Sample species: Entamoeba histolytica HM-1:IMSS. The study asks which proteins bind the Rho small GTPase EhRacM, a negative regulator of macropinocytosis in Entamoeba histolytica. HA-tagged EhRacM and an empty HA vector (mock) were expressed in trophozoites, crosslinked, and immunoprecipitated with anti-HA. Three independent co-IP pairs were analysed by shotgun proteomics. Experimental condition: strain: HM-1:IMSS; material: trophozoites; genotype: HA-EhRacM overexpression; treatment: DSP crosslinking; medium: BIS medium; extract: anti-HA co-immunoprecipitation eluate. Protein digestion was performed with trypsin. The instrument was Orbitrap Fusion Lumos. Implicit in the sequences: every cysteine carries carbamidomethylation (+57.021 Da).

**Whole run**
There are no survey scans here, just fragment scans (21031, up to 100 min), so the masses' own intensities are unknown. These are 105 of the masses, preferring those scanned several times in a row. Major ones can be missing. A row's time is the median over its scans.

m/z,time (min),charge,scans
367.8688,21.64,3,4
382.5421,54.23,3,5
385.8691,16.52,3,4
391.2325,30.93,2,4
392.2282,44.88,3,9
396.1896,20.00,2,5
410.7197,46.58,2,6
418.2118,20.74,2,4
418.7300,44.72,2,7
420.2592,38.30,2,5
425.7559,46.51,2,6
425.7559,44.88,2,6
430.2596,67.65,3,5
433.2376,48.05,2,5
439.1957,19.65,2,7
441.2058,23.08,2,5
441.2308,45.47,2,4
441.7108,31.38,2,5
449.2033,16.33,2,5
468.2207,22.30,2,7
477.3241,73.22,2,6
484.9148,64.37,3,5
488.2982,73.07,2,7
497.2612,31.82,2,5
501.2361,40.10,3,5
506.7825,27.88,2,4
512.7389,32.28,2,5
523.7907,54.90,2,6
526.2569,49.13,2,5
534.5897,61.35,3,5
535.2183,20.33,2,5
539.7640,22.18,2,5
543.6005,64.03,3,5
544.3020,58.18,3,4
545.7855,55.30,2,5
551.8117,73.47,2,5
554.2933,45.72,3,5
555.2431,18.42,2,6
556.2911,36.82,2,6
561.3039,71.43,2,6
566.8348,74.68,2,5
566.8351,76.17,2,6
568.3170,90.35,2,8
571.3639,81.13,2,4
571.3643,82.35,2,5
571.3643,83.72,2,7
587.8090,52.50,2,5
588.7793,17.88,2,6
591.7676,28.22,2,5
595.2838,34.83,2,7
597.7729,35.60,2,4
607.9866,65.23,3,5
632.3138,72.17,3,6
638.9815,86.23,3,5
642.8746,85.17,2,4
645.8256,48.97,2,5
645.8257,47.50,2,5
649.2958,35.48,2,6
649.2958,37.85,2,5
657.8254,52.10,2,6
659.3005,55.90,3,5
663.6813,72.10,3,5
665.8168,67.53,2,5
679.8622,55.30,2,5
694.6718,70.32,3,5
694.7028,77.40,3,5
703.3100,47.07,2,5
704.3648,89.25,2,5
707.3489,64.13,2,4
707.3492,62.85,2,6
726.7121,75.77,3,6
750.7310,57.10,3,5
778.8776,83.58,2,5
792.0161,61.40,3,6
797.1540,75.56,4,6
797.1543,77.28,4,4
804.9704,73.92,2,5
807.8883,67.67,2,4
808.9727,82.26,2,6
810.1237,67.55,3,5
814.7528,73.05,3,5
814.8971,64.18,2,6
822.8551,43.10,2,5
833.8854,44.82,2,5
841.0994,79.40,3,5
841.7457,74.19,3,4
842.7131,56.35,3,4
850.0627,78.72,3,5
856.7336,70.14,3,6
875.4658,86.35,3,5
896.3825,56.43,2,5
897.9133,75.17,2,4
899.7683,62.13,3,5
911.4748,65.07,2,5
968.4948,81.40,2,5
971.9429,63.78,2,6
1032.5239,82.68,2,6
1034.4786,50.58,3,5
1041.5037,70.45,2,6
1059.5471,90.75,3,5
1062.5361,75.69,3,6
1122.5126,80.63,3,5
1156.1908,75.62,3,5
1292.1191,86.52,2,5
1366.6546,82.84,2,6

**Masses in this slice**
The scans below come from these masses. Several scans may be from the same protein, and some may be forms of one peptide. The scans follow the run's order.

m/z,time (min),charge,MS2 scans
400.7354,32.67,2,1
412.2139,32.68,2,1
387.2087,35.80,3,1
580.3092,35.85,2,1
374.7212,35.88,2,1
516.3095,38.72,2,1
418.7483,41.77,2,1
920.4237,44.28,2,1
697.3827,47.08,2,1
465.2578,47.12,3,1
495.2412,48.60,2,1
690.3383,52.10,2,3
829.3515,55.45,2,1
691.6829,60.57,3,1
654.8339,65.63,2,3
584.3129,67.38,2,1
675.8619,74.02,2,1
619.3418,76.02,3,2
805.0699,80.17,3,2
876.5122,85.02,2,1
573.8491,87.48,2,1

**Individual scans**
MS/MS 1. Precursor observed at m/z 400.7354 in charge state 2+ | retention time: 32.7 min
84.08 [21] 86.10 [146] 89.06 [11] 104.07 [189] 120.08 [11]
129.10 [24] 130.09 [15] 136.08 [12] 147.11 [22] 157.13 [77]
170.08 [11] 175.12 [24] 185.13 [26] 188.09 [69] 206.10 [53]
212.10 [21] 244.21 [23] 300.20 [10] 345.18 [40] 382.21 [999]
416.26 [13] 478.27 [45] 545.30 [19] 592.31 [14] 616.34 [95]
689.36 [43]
Rank 1: ALAEQIR (very strong, 99%)
From: Uncharacterized protein (EHI_186900, C4LVQ7)
Labelled peaks:
* 86.10 = imm. L/I
* 616.34 = y5
* 157.13 = a2
* 185.13 = b2
* 175.12 = y1
* 545.30 = y4
* 416.26 = y3

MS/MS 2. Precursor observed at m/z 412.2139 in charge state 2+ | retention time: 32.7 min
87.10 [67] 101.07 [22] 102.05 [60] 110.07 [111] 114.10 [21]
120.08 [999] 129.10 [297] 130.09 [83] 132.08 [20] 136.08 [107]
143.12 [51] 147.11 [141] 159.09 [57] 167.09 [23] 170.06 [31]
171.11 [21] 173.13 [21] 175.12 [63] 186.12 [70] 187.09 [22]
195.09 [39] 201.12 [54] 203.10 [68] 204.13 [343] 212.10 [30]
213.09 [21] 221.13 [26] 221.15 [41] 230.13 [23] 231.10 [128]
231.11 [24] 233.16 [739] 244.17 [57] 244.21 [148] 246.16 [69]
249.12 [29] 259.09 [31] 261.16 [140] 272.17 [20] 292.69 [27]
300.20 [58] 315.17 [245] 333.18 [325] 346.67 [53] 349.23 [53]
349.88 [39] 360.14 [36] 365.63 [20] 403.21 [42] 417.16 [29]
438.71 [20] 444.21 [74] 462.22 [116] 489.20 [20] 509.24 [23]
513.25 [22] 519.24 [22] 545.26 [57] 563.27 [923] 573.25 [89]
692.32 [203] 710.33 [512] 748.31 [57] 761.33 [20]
Rank 1: LFTEEGK (very strong, 99%)
From: Thioredoxin reductase (EHI_155440, C4LW95)
Labelled peaks:
* 120.08 = imm. F
* 563.27 = y5
* 233.16 = a2
* 710.33 = y6
* 204.13 = y2
* 333.18 = y3
* 129.10 = y1-H2O
* 315.17 = y3-H2O
* 692.32 = y6-H2O
* 147.11 = y1
* 261.16 = b2
* 231.10 = internal TE
* 462.22 = y4
* 130.09 = y1-NH3
* 444.21 = y4-H2O
* 186.12 = y2-H2O
* 203.10 = internal TE-CO
* 102.05 = imm. E
* 545.26 = y5-H2O
* 346.67 = y6-H2O++
* 403.21 = precursor-H2O++
* 360.14 = internal TEE
* 259.09 = internal EE
* 417.16 = internal TEEG
* 249.12 = internal FT
* 221.13 = internal FT-CO
* 231.11 = internal FT-H2O
* 213.09 = internal TE-H2O

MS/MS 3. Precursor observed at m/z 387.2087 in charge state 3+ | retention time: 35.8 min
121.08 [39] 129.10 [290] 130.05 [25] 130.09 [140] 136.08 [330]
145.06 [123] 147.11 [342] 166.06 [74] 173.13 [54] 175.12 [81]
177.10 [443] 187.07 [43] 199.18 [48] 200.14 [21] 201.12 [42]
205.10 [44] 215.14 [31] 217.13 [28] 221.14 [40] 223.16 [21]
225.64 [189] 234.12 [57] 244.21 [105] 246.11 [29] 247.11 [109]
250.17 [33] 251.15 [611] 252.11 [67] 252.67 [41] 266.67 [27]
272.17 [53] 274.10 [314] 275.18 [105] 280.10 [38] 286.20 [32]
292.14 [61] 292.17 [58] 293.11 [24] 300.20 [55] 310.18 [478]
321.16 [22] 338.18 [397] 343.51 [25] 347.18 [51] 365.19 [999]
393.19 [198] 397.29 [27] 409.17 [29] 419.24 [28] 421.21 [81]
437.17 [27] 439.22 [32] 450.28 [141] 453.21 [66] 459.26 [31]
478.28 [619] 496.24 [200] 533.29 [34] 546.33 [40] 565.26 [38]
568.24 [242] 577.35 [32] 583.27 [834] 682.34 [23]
Rank 1: IHNLVSGEYK (very strong, 99%)
From: Thioredoxin reductase (EHI_155440, C4LW95)
Labelled peaks:
* 365.19 = b3
* 583.27 = y5
* 478.28 = b4
* 251.15 = b2
* 310.18 = y2
* 147.11 = y1
* 136.08 = imm. Y
* 274.10 = internal SGE
* 129.10 = y1-H2O
* 496.24 = y4
* 450.28 = a4
* 130.09 = y1-NH3
* 145.06 = internal SG
* 421.21 = y3-H2O
* 252.11 = internal HN
* 292.14 = y5++
* 292.17 = y2-H2O
* 347.18 = b3-H2O
* 187.07 = internal GE
* 565.26 = y5-H2O
* 439.22 = y3
* 577.35 = b5
* 437.17 = internal SGEY
* 293.11 = internal EY
* 682.34 = y6
* 223.16 = a2

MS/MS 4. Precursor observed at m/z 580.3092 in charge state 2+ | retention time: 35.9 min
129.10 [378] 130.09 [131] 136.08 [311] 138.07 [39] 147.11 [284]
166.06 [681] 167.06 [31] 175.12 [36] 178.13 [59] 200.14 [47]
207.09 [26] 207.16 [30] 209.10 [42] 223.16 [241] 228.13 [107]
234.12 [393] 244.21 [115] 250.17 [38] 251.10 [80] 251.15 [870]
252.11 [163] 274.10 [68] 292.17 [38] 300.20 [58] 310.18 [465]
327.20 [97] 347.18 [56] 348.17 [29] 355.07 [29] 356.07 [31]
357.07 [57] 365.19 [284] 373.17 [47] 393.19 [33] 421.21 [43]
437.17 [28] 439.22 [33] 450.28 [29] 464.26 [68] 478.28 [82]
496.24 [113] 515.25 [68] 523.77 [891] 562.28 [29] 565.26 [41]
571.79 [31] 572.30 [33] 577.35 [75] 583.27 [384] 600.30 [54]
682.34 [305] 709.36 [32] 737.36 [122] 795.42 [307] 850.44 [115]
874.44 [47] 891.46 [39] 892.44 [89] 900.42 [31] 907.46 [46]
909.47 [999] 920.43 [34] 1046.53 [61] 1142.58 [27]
The same neutral mass as scan 3, in a different charge state and at about the same time. Recurring here: scan 3's b4, b5, y1, y2, y3, y4, y5 and y6.
Rank 1: IHNLVSGEYK (very strong, 99%)
From: Thioredoxin reductase (EHI_155440, C4LW95)
Labelled peaks:
* 909.47 = y8
* 523.77 = y9++
* 251.15 = b2
* 310.18 = y2
* 583.27 = y5
* 129.10 = y1-H2O
* 136.08 = imm. Y
* 795.42 = y7
* 682.34 = y6
* 365.19 = b3
* 147.11 = y1
* 223.16 = a2
* 252.11 = internal HN
* 130.09 = y1-NH3
* 850.44 = b8
* 496.24 = y4
* 228.13 = internal NL
* 327.20 = internal NLV
* 892.44 = y8-NH3
* 478.28 = b4
* 577.35 = b5
* 464.26 = internal HNLV
* 515.25 = y9-NH3++
* 274.10 = internal SGE
* 1046.53 = y9
* 347.18 = b3-H2O
* 200.14 = internal NL-CO
* 373.17 = internal VSGE
* 421.21 = y3-H2O
* 565.26 = y5-H2O
* 891.46 = y8-H2O
* 292.17 = y2-H2O
* 572.30 = precursor-NH3++ iso1
* 439.22 = y3
* 571.79 = precursor-NH3++
* 348.17 = b3-NH3
* 450.28 = a4
* 437.17 = internal SGEY

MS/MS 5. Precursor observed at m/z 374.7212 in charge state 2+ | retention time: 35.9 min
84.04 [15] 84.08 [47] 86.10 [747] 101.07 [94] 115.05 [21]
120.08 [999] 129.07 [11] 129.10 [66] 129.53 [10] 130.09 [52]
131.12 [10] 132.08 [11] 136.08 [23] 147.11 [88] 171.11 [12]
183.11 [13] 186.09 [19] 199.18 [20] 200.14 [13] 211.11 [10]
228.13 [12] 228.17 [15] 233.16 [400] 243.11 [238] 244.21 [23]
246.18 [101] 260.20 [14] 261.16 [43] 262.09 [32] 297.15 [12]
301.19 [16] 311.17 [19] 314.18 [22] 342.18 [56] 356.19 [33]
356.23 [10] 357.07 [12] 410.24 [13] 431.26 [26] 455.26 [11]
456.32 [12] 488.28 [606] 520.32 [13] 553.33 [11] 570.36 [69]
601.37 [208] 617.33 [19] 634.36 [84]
Rank 1: FLGGQVK (strong, 85%)
From: Thioredoxin reductase (EHI_155440, C4LW95)
Labelled peaks:
* 120.08 = imm. F
* 86.10 = imm. L/I
* 488.28 = y5
* 233.16 = a2
* 243.11 = internal GGQ
* 601.37 = y6
* 246.18 = y2
* 101.07 = imm. Q
* 147.11 = y1
* 129.10 = y1-H2O
* 342.18 = internal GGQV
* 130.09 = y1-NH3
* 84.08 = imm. K-NH3
* 261.16 = b2
* 356.19 = internal LGGQ
* 431.26 = y4
* 115.05 = internal GG
* 186.09 = internal GQ
* 301.19 = y6++
* 84.04 = imm. Q-NH3
* 228.17 = y2-H2O
* 200.14 = internal QV-CO
* 171.11 = internal LG
* 228.13 = internal QV
* 356.23 = y3-H2O

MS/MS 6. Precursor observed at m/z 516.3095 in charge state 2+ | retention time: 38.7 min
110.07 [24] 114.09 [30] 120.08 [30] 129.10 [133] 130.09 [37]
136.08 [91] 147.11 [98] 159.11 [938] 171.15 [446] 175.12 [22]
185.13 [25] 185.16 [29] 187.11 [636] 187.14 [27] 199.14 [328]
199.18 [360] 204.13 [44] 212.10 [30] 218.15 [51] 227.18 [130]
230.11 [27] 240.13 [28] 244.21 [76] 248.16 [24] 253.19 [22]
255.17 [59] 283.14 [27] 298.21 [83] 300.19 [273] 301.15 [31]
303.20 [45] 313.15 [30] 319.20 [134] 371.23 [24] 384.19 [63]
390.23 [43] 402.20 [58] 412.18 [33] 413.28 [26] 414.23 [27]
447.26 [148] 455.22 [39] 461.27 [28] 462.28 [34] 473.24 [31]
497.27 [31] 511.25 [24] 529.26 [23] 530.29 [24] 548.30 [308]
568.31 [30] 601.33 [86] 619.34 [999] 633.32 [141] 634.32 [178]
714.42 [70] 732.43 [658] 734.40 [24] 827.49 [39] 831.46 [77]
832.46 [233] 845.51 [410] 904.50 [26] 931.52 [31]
Rank 1: SVIIATGATAK (very strong, 99%)
From: Thioredoxin reductase (EHI_155440, C4LW95)
Labelled peaks:
* 619.34 = y7
* 159.11 = a2
* 732.43 = y8
* 187.11 = b2
* 845.51 = y9
* 199.18 = internal II-CO
* 548.30 = y6
* 300.19 = b3
* 447.26 = y5
* 319.20 = y3
* 129.10 = y1-H2O
* 227.18 = internal II
* 147.11 = y1
* 601.33 = y7-H2O
* 298.21 = internal IIA
* 714.42 = y8-H2O
* 218.15 = y2
* 390.23 = y4
* 827.49 = y9-H2O
* 130.09 = y1-NH3
* 301.15 = internal ATGA
* 212.10 = internal ATG-H2O
* 230.11 = internal ATG
* 413.28 = b4
* 185.13 = internal IA
* 530.29 = y6-H2O

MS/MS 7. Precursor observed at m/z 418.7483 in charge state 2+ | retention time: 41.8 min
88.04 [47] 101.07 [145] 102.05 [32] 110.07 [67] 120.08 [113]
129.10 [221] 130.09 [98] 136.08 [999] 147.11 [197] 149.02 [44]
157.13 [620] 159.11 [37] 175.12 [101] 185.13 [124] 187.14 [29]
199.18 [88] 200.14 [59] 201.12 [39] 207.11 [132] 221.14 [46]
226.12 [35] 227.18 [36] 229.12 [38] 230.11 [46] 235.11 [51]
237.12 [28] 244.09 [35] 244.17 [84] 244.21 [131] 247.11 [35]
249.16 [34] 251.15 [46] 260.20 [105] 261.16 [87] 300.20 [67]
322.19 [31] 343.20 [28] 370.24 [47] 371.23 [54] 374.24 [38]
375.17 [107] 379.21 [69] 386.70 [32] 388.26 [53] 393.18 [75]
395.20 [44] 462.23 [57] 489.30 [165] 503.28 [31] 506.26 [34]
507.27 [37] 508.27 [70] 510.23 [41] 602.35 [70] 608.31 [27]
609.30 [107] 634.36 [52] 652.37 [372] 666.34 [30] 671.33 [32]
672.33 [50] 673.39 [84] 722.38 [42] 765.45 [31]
Rank 1: ALYTQLK (very strong, 99%)
From: Uncharacterized protein (EHI_186900, C4LVQ7)
Labelled peaks:
* 136.08 = imm. Y
* 157.13 = a2
* 652.37 = y5
* 129.10 = y1-H2O
* 147.11 = y1
* 489.30 = y4
* 101.07 = imm. Q
* 185.13 = b2
* 375.17 = internal YTQ-H2O
* 260.20 = y2
* 130.09 = y1-NH3
* 393.18 = internal YTQ
* 371.23 = y3-NH3
* 388.26 = y3
* 634.36 = y5-H2O
* 370.24 = y3-H2O
* 230.11 = internal TQ
* 506.26 = internal LYTQ
* 765.45 = y6
* 343.20 = internal TQL

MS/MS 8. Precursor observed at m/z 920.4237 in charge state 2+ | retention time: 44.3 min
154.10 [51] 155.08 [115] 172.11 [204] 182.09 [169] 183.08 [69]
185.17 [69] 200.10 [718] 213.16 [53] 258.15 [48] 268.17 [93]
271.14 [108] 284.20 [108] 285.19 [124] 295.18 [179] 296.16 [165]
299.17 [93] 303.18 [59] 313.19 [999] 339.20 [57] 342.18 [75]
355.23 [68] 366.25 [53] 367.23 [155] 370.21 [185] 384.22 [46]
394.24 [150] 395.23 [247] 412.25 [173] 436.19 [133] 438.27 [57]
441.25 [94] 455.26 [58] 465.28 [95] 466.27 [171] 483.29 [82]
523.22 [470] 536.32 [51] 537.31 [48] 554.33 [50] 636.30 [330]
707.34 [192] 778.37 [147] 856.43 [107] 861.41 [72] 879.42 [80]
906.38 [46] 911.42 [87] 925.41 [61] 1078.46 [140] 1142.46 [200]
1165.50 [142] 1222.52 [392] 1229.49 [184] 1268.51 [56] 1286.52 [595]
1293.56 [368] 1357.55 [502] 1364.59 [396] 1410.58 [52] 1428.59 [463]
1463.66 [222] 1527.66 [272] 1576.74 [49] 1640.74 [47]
Rank 1: QAIVAAGSGCM[+15.9949]AALSCEK (very strong, 99%)
From: Thioredoxin reductase (EHI_155440, C4LW95)
Labelled peaks:
* 313.19 = b3
* 200.10 = b2
* 1286.52 = y12
* 1357.55 = y13
* 523.22 = y4
* 1428.59 = y14
* 1364.59 = y14-CH4SO
* 1222.52 = y12-CH4SO
* 1293.56 = y13-CH4SO
* 636.30 = y5
* 1527.66 = y15
* 395.23 = b4-NH3
* 1463.66 = y15-CH4SO
* 172.11 = a2
* 1142.46 = y10
* 707.34 = y6
* 1229.49 = y11
* 295.18 = b3-H2O
* 412.25 = b4
* 466.27 = b5-NH3
* 182.09 = b2-H2O
* 296.16 = b3-NH3
* 394.24 = b4-H2O
* 778.37 = y7
* 1165.50 = y11-CH4SO
* 1078.46 = y10-CH4SO
* 436.19 = y3
* 285.19 = a3
* 284.20 = internal AIV
* 465.28 = b5-H2O
* 299.17 = internal VAAG
* 911.42 = precursor-H2O++
* 483.29 = b5
* 861.41 = y8-CH4SO
* 185.17 = internal IV-CO
* 183.08 = b2-NH3
* 355.23 = internal AIVA
* 925.41 = y8
* 1268.51 = y12-H2O
* 213.16 = internal IV
* 1410.58 = y14-H2O
* 536.32 = b6-H2O
* 554.33 = b6
* 1576.74 = y16-CH4SO
* 258.15 = y2-H2O
* 537.31 = b6-NH3
* 1640.74 = y16

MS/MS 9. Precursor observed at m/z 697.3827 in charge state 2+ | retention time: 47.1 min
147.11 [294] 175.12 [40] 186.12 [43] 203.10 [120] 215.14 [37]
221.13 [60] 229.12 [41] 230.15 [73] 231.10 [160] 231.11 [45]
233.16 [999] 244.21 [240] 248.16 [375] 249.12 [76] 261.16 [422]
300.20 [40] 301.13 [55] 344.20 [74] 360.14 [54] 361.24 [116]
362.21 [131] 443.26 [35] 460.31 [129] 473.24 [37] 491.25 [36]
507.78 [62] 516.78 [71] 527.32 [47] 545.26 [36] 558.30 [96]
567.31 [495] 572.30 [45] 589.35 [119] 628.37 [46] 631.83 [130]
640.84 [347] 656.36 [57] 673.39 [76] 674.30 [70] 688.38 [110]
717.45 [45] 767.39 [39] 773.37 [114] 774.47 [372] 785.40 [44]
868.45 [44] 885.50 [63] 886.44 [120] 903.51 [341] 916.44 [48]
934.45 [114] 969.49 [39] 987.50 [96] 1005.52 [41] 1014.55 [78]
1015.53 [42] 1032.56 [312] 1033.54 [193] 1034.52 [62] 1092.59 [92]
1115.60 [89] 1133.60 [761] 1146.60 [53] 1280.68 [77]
Relative to scan 2, the neutral mass is about 570.34 Da heavier. Shared peaks include that scan's b2 and y1. Shifted by that mass: scan 2's y2 to 774.47 (y7 here), y3 to 903.51 (y8 here), y4 to 1032.56 (y9 here), y5 to 1133.60 (y10 here), y6 to 1280.68 (y11 here).
Rank 1: LFTEEGKEVLTK (very strong, 99%)
From: Thioredoxin reductase (EHI_155440, C4LW95)
Labelled peaks:
* 233.16 = a2
* 1133.60 = y10
* 567.31 = y10++
* 261.16 = b2
* 248.16 = y2
* 774.47 = y7
* 640.84 = y11++
* 903.51 = y8
* 1032.56 = y9
* 147.11 = y1
* 231.10 = internal TE
* 362.21 = b3
* 631.83 = y11-H2O++
* 460.31 = y4
* 203.10 = internal TE-CO
* 589.35 = y5
* 361.24 = y3
* 934.45 = b8
* 688.38 = precursor-H2O++
* 558.30 = y10-H2O++
* 1115.60 = y10-H2O
* 1014.55 = y9-H2O
* 1280.68 = y11
* 249.12 = internal FT
* 344.20 = b3-H2O
* 230.15 = y2-H2O
* 516.78 = y9++
* 885.50 = y8-H2O
* 507.78 = y9-H2O++
* 221.13 = internal FT-CO
* 360.14 = internal TEE
* 1146.60 = b10
* 916.44 = b8-H2O
* 231.11 = internal FT-H2O
* 717.45 = y6
* 186.12 = internal GK
* 229.12 = internal EV
* 473.24 = b4-H2O
* 215.14 = internal LT
* 491.25 = b4
* 443.26 = y8-H2O++

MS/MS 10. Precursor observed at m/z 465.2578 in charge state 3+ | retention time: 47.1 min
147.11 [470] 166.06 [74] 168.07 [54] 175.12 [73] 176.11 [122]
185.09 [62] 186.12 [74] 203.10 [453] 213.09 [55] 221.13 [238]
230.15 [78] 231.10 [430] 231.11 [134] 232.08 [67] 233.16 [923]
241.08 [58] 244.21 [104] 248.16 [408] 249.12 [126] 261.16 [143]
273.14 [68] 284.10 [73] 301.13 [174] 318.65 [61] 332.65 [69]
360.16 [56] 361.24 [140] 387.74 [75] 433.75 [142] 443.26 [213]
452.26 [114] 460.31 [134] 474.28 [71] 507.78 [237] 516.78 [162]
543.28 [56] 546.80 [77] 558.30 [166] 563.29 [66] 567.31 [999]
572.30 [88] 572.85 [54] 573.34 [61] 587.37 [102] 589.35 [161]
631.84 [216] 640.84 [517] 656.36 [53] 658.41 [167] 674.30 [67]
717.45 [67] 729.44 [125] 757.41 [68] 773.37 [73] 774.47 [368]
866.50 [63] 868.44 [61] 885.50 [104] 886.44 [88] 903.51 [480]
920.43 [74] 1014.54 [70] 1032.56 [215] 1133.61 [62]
The same neutral mass as scan 9, at another charge and at about the same time. The peaks in common include scan 9's y6, y7, y8, y9, y9++, y10, y10++ and y11++.
Rank 1: LFTEEGKEVLTK (very strong, 99%)
From: Thioredoxin reductase (EHI_155440, C4LW95)
Labelled peaks:
* 567.31 = y10++
* 233.16 = a2
* 640.84 = y11++
* 903.51 = y8
* 147.11 = y1
* 203.10 = internal TE-CO
* 231.10 = internal TE
* 248.16 = y2
* 774.47 = y7
* 221.13 = internal FT-CO
* 507.78 = y9-H2O++
* 631.84 = y11-H2O++
* 1032.56 = y9
* 443.26 = y8-H2O++
* 558.30 = y10-H2O++
* 516.78 = y9++
* 589.35 = y5
* 261.16 = b2
* 361.24 = y3
* 460.31 = y4
* 231.11 = internal FT-H2O
* 249.12 = internal FT
* 452.26 = y8++
* 885.50 = y8-H2O
* 230.15 = y2-H2O
* 387.74 = y7++
* 186.12 = internal GK
* 1014.54 = y9-H2O
* 717.45 = y6
* 1133.61 = y10
* 213.09 = internal TE-H2O
Likely interfering peptide: YHPEHAAILWR, 3+, precursor 464.91. Ions: y1 175.12, b2 301.13, y3 474.28, y4 587.37, y5 658.41, y6 729.44, y7 866.50

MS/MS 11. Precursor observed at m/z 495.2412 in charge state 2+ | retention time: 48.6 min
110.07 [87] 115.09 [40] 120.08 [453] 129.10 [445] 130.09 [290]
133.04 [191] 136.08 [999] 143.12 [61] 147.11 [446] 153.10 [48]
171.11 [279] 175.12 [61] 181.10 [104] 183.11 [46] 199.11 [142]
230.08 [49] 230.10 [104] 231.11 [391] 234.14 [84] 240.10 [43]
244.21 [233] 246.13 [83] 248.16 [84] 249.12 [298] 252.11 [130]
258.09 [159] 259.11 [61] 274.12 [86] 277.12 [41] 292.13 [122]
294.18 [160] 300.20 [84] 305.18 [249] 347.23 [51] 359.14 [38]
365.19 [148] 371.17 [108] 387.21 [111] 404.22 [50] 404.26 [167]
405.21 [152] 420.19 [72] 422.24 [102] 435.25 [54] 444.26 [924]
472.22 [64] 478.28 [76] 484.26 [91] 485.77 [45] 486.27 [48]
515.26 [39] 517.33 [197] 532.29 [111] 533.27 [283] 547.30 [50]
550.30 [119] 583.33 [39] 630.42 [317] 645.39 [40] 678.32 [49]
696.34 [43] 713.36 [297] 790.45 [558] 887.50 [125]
Rank 1: EFYQQFK (very strong, 99%)
From: Uncharacterized protein (EHI_186900, C4LVQ7)
Labelled peaks:
* 136.08 = imm. Y
* 120.08 = imm. F
* 147.11 = y1
* 129.10 = y1-H2O
* 249.12 = a2
* 713.36 = y5
* 130.09 = y1-NH3
* 533.27 = y4-NH3
* 294.18 = y2
* 405.21 = y3-NH3
* 550.30 = y4
* 532.29 = y4-H2O
* 422.24 = y3
* 420.19 = internal YQQ
* 259.11 = b2-H2O
* 696.34 = y5-NH3
* 277.12 = b2
Likely interfering peptide: TPCLLVGTK, 2+, precursor 494.78. Ions: b2 199.11, y2 248.16, y3 305.18, b3 359.14, b4 472.22, y5 517.33, y6 630.42, y7 790.45, y8 887.50

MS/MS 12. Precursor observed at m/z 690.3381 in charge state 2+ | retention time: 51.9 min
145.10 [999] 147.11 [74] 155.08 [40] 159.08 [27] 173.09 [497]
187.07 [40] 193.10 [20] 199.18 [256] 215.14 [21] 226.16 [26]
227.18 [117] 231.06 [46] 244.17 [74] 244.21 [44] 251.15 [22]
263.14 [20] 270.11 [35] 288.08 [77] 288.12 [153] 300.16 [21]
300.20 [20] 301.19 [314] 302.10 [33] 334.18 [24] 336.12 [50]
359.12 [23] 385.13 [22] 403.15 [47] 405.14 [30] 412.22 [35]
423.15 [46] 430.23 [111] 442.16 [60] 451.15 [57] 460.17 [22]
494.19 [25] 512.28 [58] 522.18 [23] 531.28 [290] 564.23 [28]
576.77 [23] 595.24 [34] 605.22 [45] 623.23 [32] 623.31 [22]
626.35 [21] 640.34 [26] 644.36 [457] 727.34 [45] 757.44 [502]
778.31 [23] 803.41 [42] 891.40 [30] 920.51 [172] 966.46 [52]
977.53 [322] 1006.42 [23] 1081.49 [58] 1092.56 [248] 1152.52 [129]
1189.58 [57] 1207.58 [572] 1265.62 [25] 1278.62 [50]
Rank 1: TADDGYILTEGPK (very strong, 99%)
From: Thioredoxin reductase (EHI_155440, C4LW95)
Labelled peaks:
* 145.10 = a2
* 1207.58 = y11
* 757.44 = y7
* 173.09 = b2
* 644.36 = y6
* 977.53 = y9
* 301.19 = y3
* 531.28 = y5
* 1092.56 = y10
* 920.51 = y8
* 288.12 = b3
* 430.23 = y4
* 288.08 = internal DDG
* 244.17 = y2
* 147.11 = y1
* 442.16 = b5-H2O
* 1189.58 = y11-H2O
* 451.15 = internal DDGY
* 1278.62 = y12
* 336.12 = internal DGY
* 403.15 = b4
* 231.06 = internal DD
* 605.22 = b6-H2O
* 187.07 = internal AD
* 155.08 = b2-H2O
* 412.22 = y4-H2O
* 270.11 = b3-H2O
* 595.24 = a6
* 302.10 = internal ADD
* 623.23 = b6
* 159.08 = internal AD-CO
* 226.16 = y2-H2O
* 334.18 = internal GYI
* 359.12 = internal ADDG
* 385.13 = b4-H2O
* 460.17 = b5
* 626.35 = y6-H2O
* 215.14 = internal LT
Likely interfering peptide: ILADYYQHLDK, 2+, precursor 689.85. Ions: b2 227.18, y4 512.28, y5 640.34, y6 803.41, y7 966.46, y8 1081.49, y9 1152.52, y10 1265.62

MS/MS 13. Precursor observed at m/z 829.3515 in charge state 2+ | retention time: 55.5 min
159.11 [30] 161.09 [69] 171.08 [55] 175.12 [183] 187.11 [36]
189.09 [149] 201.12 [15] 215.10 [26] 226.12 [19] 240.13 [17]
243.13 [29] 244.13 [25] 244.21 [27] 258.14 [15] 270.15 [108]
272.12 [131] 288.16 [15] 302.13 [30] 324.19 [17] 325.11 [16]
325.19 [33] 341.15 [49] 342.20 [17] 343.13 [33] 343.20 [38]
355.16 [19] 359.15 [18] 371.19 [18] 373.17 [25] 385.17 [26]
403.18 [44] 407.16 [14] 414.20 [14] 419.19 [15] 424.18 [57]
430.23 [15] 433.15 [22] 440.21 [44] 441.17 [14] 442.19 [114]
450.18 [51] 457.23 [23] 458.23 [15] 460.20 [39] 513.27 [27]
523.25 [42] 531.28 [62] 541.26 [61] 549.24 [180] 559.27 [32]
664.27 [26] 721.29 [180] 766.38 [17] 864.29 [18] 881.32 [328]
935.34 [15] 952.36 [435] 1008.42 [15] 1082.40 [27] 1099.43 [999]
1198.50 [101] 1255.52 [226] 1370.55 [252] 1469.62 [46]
Rank 1: TSVDGVFACGDVCDR (very strong, 99%)
From: Thioredoxin reductase (EHI_155440, C4LW95)
Labelled peaks:
* 1099.43 = y9
* 952.36 = y8
* 881.32 = y7
* 1370.55 = y12
* 1255.52 = y11
* 175.12 = y1
* 721.29 = y6
* 549.24 = y4
* 189.09 = b2
* 272.12 = internal VDG
* 442.19 = b5-H2O
* 270.15 = b3-H2O
* 1198.50 = y10
* 161.09 = a2
* 531.28 = a6
* 541.26 = b6-H2O
* 171.08 = b2-H2O
* 450.18 = y3
* 1469.62 = y13
* 403.18 = b4
* 460.20 = b5
* 187.11 = internal SV
* 559.27 = b6
* 159.11 = internal SV-CO
* 302.13 = internal SVD
* 1082.40 = y9-NH3
* 664.27 = y5
* 385.17 = b4-H2O
* 215.10 = internal VD
* 433.15 = y3-NH3
* 359.15 = internal SVDG
* 371.19 = internal VDGV
* 864.29 = y7-NH3
* 935.34 = y8-NH3
* 419.19 = internal DGVF
* 288.16 = b3
* 441.17 = y7++

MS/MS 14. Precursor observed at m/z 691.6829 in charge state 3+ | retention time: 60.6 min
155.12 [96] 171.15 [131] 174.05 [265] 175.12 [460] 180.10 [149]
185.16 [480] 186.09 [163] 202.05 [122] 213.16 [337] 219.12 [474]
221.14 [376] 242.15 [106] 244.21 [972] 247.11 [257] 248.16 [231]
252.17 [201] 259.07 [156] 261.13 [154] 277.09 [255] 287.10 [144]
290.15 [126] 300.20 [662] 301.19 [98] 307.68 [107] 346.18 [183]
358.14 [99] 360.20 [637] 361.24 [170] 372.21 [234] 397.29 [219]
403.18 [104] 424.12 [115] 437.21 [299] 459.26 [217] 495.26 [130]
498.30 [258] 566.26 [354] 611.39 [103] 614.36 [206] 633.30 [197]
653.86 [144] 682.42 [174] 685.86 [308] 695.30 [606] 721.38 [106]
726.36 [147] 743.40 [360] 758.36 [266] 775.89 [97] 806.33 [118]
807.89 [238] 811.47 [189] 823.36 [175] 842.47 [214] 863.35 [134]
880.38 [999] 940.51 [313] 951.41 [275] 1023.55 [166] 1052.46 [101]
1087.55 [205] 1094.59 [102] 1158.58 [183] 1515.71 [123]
Rank 1: VLM[+15.9949]VVGGGDAAM[+15.9949]EEALHLTK (very strong, 99%)
From: Thioredoxin reductase (EHI_155440, C4LW95)
Labelled peaks:
* 360.20 = b3
* 185.16 = a2
* 213.16 = b2
* 940.51 = y8
* 758.36 = y15++
* 498.30 = y4
* 807.89 = y16++
* 248.16 = y2
* 459.26 = b4
* 1087.55 = y9
* 811.47 = y7
* 346.18 = internal M[+15.9949]VV
* 1158.58 = y10
* 682.42 = y6
* 361.24 = y3
* 1023.55 = y9-CH4SO
* 726.36 = y15-CH4SO++
* 287.10 = internal GGGD
* 1515.71 = y15
* 611.39 = y5
* 1094.59 = y10-CH4SO
* 775.89 = y16-CH4SO++

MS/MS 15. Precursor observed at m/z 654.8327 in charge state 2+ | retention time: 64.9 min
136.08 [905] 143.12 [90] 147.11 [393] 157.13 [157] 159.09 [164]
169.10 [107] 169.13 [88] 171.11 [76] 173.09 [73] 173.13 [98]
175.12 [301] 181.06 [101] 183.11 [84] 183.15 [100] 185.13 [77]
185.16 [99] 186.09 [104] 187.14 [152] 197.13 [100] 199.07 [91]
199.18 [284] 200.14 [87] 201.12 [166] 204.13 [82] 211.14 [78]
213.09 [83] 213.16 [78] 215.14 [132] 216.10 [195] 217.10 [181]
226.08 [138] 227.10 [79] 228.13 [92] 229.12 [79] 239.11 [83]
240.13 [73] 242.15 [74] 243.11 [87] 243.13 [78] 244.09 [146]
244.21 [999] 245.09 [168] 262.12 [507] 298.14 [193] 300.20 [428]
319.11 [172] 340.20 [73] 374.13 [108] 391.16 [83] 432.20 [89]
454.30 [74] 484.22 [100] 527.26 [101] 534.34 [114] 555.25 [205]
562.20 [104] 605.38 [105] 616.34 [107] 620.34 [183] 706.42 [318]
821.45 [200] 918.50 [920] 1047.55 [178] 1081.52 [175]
Rank 1: FNEPDTAFLVR (very strong, 99%)
From: Serine/threonine-protein kinase, putative (EHI_101250, C4M8B6)
Labelled peaks:
* 918.50 = y8
* 262.12 = b2
* 706.42 = y6
* 175.12 = y1
* 821.45 = y7
* 1047.55 = y9
* 245.09 = b2-NH3
* 534.34 = y4
* 374.13 = b3-NH3
* 605.38 = y5
* 391.16 = b3

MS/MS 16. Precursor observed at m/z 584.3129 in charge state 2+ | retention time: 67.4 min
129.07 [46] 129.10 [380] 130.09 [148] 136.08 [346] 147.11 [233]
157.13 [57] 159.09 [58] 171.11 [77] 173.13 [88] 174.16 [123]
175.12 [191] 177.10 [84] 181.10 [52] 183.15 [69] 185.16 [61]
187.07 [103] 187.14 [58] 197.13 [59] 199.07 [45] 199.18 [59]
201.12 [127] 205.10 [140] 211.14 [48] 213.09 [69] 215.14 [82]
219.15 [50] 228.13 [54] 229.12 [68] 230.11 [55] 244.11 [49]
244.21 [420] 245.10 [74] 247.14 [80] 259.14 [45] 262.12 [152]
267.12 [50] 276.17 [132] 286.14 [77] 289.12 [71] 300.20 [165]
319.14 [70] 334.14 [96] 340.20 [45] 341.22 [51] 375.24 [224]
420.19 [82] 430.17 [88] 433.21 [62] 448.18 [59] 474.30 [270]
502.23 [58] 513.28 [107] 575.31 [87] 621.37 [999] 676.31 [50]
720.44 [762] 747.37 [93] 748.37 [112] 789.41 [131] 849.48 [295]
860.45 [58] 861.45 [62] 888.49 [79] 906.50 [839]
Rank 1: GGFGEVFVVTR (very strong, 99%)
From: Serine/threonine-protein kinase, putative (EHI_101250, C4M8B6)
Labelled peaks:
* 621.37 = y5
* 906.50 = y8
* 720.44 = y6
* 849.48 = y7
* 474.30 = y4
* 375.24 = y3
* 175.12 = y1
* 262.12 = b3
* 205.10 = internal GF
* 276.17 = y2
* 201.12 = internal VT
* 187.07 = internal GE
* 334.14 = internal FGE
* 173.13 = internal VT-CO
* 430.17 = b5-H2O
* 575.31 = precursor-H2O++
* 177.10 = internal GF-CO
* 420.19 = a5
* 247.14 = internal VF
* 888.49 = y8-H2O
* 286.14 = internal GEV
* 319.14 = b4
* 229.12 = internal EV
* 433.21 = internal FGEV
* 448.18 = b5
* 219.15 = internal VF-CO
* 676.31 = b7-H2O
* 244.11 = b3-H2O
* 259.14 = y2-NH3

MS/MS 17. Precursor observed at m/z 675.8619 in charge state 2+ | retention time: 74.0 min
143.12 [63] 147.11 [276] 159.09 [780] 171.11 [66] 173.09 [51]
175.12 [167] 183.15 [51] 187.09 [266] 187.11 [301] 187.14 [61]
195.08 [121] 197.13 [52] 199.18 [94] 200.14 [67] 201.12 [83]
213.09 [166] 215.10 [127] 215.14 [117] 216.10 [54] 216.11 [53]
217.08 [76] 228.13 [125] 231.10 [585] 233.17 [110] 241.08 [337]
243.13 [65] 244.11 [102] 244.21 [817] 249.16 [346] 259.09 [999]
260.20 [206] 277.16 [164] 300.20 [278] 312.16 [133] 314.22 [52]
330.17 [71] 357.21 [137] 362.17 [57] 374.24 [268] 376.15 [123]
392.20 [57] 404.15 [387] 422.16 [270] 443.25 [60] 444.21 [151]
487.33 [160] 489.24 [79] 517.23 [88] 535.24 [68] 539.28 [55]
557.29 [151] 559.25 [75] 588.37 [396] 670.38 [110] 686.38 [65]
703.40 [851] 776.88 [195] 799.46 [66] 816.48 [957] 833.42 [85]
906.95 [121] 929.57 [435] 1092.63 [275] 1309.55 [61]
Rank 1: EEYLLDTLNLK (very strong, 99%)
From: Serine/threonine-protein kinase, putative (EHI_101250, C4M8B6)
Labelled peaks:
* 259.09 = b2
* 816.48 = y7
* 703.40 = y6
* 231.10 = a2
* 929.57 = y8
* 588.37 = y5
* 404.15 = b3-H2O
* 249.16 = internal YL-CO
* 241.08 = b2-H2O
* 147.11 = y1
* 1092.63 = y9
* 422.16 = b3
* 374.24 = y3
* 260.20 = y2
* 277.16 = internal YL
* 487.33 = y4
* 444.21 = internal DTLN
* 357.21 = y3-NH3
* 312.16 = internal LDT-H2O
* 228.13 = internal LN
* 215.14 = internal TL
* 517.23 = b4-H2O
* 217.08 = internal DT
* 330.17 = internal LDT
* 535.24 = b4
* 200.14 = internal LN-CO
* 799.46 = y7-NH3
* 686.38 = y6-NH3
* 187.14 = internal TL-CO
* 443.25 = internal LLDT
* 197.13 = internal TL-H2O

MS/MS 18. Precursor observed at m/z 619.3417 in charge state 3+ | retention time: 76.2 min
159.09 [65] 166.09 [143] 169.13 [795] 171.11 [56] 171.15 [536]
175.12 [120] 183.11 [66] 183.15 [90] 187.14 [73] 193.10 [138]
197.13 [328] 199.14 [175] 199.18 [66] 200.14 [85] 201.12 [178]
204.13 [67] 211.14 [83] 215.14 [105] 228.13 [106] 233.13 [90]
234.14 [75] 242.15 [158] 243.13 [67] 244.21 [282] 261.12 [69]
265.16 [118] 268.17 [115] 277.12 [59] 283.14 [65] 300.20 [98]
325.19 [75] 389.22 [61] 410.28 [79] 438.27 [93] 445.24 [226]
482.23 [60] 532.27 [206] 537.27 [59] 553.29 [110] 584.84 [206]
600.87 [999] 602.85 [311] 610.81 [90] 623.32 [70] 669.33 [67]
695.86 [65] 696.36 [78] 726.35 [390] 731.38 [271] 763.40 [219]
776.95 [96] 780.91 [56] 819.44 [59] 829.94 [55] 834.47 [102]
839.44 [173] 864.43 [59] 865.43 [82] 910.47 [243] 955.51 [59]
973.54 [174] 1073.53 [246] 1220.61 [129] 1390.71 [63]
Rank 1: VVPVAGLFYAIGHSPNSK (very strong, 99%)
From: Thioredoxin reductase (EHI_155440, C4LW95)
Labelled peaks:
* 171.15 = a2
* 726.35 = y7
* 731.38 = y14++
* 1073.53 = y10
* 910.47 = y9
* 445.24 = y4
* 532.27 = y5
* 199.14 = b2
* 839.44 = y8
* 242.15 = internal AGL
* 166.09 = y3-NH3++
* 1220.61 = y11
* 268.17 = internal PVA
* 553.29 = y16+++
* 228.13 = internal VAG
* 438.27 = internal PVAGL
* 610.81 = y11++
* 696.36 = y13++ iso1
* 234.14 = y2
* 325.19 = internal PVAG
* 669.33 = y6
* 695.86 = y13++
* 1390.71 = y13
* 389.22 = internal AGLF
* 537.27 = y10++
* 780.91 = y15++

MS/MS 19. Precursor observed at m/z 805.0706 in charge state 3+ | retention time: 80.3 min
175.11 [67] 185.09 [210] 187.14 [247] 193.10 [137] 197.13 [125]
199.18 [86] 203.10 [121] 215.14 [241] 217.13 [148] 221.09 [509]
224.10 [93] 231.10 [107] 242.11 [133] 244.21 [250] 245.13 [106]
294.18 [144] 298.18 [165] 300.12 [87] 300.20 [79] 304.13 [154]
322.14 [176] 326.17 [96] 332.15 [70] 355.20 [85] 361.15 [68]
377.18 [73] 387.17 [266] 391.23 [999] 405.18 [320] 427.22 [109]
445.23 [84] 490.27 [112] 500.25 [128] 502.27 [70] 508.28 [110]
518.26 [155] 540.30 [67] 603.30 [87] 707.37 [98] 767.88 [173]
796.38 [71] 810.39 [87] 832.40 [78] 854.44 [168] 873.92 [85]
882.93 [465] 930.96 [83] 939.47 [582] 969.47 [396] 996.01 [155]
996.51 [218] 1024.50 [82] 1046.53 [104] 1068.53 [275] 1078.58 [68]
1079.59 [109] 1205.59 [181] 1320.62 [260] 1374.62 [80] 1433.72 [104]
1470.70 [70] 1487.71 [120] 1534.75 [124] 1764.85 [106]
Rank 1: YGTTIITETIDHVDFSTQPFK (very strong, 99%)
From: Thioredoxin reductase (EHI_155440, C4LW95)
Labelled peaks:
* 391.23 = y3
* 939.47 = y16++
* 221.09 = b2
* 882.93 = y15++
* 969.47 = y8
* 405.18 = b4-H2O
* 1068.53 = y9
* 1320.62 = y11
* 187.14 = internal TI-CO
* 215.14 = internal TI
* 996.51 = y17++ iso1
* 185.09 = internal TT-H2O
* 1205.59 = y10
* 322.14 = b3
* 767.88 = y13++
* 854.44 = y7
* 518.26 = b5-H2O
* 996.01 = y17++
* 304.13 = b3-H2O
* 217.13 = internal PF-CO
* 294.18 = y2
* 193.10 = a2
* 197.13 = internal TI-H2O
* 1534.75 = y13
* 203.10 = internal TT
* 231.10 = internal TE
* 1764.85 = y15
* 245.13 = internal PF
* 1046.53 = y18++
* 1433.72 = y12
* 707.37 = y6
* 603.30 = y10++
* 873.92 = y15-H2O++
* 445.23 = internal ITET
* 832.40 = y14++
* 502.27 = y4-NH3
* 332.15 = internal TET
* 175.11 = internal TT-CO

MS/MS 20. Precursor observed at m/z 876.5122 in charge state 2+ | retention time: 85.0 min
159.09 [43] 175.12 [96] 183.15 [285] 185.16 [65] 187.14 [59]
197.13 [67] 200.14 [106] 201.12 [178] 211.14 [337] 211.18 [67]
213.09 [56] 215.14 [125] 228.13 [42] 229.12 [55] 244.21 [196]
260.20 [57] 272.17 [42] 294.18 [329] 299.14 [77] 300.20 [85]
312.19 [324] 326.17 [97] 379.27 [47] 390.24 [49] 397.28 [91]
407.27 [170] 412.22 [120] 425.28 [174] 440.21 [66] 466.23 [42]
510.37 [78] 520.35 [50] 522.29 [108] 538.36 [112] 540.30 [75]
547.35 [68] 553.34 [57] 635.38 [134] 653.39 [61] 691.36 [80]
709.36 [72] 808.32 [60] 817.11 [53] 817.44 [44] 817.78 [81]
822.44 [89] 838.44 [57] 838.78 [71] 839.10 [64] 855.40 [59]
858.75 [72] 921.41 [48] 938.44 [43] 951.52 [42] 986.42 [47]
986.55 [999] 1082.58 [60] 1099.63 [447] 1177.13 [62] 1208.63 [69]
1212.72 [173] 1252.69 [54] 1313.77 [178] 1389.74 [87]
Rank 1: DIPLTILPINDSVTIK (very strong, 99%)
From: Serine/threonine-protein kinase, putative (EHI_101250, C4M8B6)
Labelled peaks:
* 986.55 = y9
* 1099.63 = y10
* 294.18 = internal PLT-H2O
* 312.19 = internal PLT
* 1313.77 = y12
* 201.12 = a2
* 425.28 = internal IPLT
* 1212.72 = y11
* 635.38 = b6-H2O
* 538.36 = internal PLTIL
* 522.29 = b5-H2O
* 326.17 = b3
* 540.30 = b5
* 547.35 = y5
* 440.21 = internal PIND
* 653.39 = b6
* 260.20 = y2
* 229.12 = b2

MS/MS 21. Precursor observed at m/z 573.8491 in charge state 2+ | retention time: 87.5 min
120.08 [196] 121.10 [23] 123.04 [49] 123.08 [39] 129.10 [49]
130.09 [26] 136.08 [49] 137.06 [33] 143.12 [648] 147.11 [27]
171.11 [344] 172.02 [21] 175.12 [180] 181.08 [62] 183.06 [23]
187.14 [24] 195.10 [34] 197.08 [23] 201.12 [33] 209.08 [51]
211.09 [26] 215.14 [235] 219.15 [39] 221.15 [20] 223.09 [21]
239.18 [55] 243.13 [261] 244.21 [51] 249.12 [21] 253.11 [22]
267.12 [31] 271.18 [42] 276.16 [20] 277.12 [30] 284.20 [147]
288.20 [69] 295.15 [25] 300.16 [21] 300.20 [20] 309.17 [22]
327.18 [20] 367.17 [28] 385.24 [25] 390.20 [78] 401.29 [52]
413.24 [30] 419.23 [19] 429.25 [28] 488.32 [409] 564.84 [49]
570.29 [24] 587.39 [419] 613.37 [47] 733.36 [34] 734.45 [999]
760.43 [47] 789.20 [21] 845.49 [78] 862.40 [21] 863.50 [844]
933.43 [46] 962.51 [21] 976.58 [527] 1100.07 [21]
Rank 1: GILEFVSLIR (very strong, 99%)
From: Serine/threonine-protein kinase, putative (EHI_101250, C4M8B6)
Labelled peaks:
* 734.45 = y6
* 863.50 = y7
* 143.12 = a2
* 976.58 = y8
* 587.39 = y5
* 488.32 = y4
* 171.11 = b2
* 243.13 = internal LE
* 215.14 = internal LE-CO
* 120.08 = imm. F
* 175.12 = y1
* 284.20 = b3
* 390.20 = internal LEF
* 845.49 = y7-H2O
* 288.20 = y2
* 401.29 = y3
* 564.84 = precursor-H2O++
* 271.18 = y2-NH3
* 201.12 = internal SL
* 277.12 = internal EF
* 413.24 = b4
* 385.24 = a4
* 249.12 = internal EF-CO
Likely interfering peptide: STTDVATIAEYFFEK, 3+, precursor 574.61. Ions: y1 147.11, y2 276.16, y4 570.29, y5 733.36, y6 862.40, y7 933.43

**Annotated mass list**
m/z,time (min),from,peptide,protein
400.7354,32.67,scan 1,ALAEQIR,Uncharacterized protein (C4LVQ7)
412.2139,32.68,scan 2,LFTEEGK,Thioredoxin reductase (C4LW95)
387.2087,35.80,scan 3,IHNLVSGEYK,Thioredoxin reductase (C4LW95)
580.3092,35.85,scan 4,IHNLVSGEYK,Thioredoxin reductase (C4LW95)
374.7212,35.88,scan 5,FLGGQVK,Thioredoxin reductase (C4LW95)
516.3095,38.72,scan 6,SVIIATGATAK,Thioredoxin reductase (C4LW95)
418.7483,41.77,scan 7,ALYTQLK,Uncharacterized protein (C4LVQ7)
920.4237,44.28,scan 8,QAIVAAGSGCM[+15.9949]AALSCEK,Thioredoxin reductase (C4LW95)
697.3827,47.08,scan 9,LFTEEGKEVLTK,Thioredoxin reductase (C4LW95)
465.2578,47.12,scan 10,LFTEEGKEVLTK,Thioredoxin reductase (C4LW95)
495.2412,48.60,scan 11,EFYQQFK,Uncharacterized protein (C4LVQ7)
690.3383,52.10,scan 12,TADDGYILTEGPK,Thioredoxin reductase (C4LW95)
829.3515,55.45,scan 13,TSVDGVFACGDVCDR,Thioredoxin reductase (C4LW95)
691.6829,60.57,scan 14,VLM[+15.9949]VVGGGDAAM[+15.9949]EEALHLTK,Thioredoxin reductase (C4LW95)
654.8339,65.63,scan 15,FNEPDTAFLVR,"Serine/threonine-protein kinase, putative (C4M8B6)"
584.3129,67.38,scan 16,GGFGEVFVVTR,"Serine/threonine-protein kinase, putative (C4M8B6)"
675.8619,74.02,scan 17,EEYLLDTLNLK,"Serine/threonine-protein kinase, putative (C4M8B6)"
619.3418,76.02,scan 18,VVPVAGLFYAIGHSPNSK,Thioredoxin reductase (C4LW95)
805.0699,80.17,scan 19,YGTTIITETIDHVDFSTQPFK,Thioredoxin reductase (C4LW95)
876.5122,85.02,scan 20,DIPLTILPINDSVTIK,"Serine/threonine-protein kinase, putative (C4M8B6)"
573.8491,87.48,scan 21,GILEFVSLIR,"Serine/threonine-protein kinase, putative (C4M8B6)"

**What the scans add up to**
- Scans 1, 7 and 11: 3 peptides of Uncharacterized protein (EHI_186900, C4LVQ7). These scans cover residues 46-52, 93-99 and 144-150 of its 240 residues.
- Scans 2, 3, 4, 5, 6, 8, 9, 10, 12, 13, 14, 18 and 19: 11 peptides of Thioredoxin reductase (EHI_155440, C4LW95). These scans cover residues 79-122, 154-173, 226-288 and 292-309 of its 314 residues.
- Scans 15, 16, 17, 20 and 21: 5 peptides of Serine/threonine-protein kinase, putative (EHI_101250, C4M8B6). These scans cover residues 132-142, 176-191, 196-205, 346-356 and 429-439 of its 593 residues.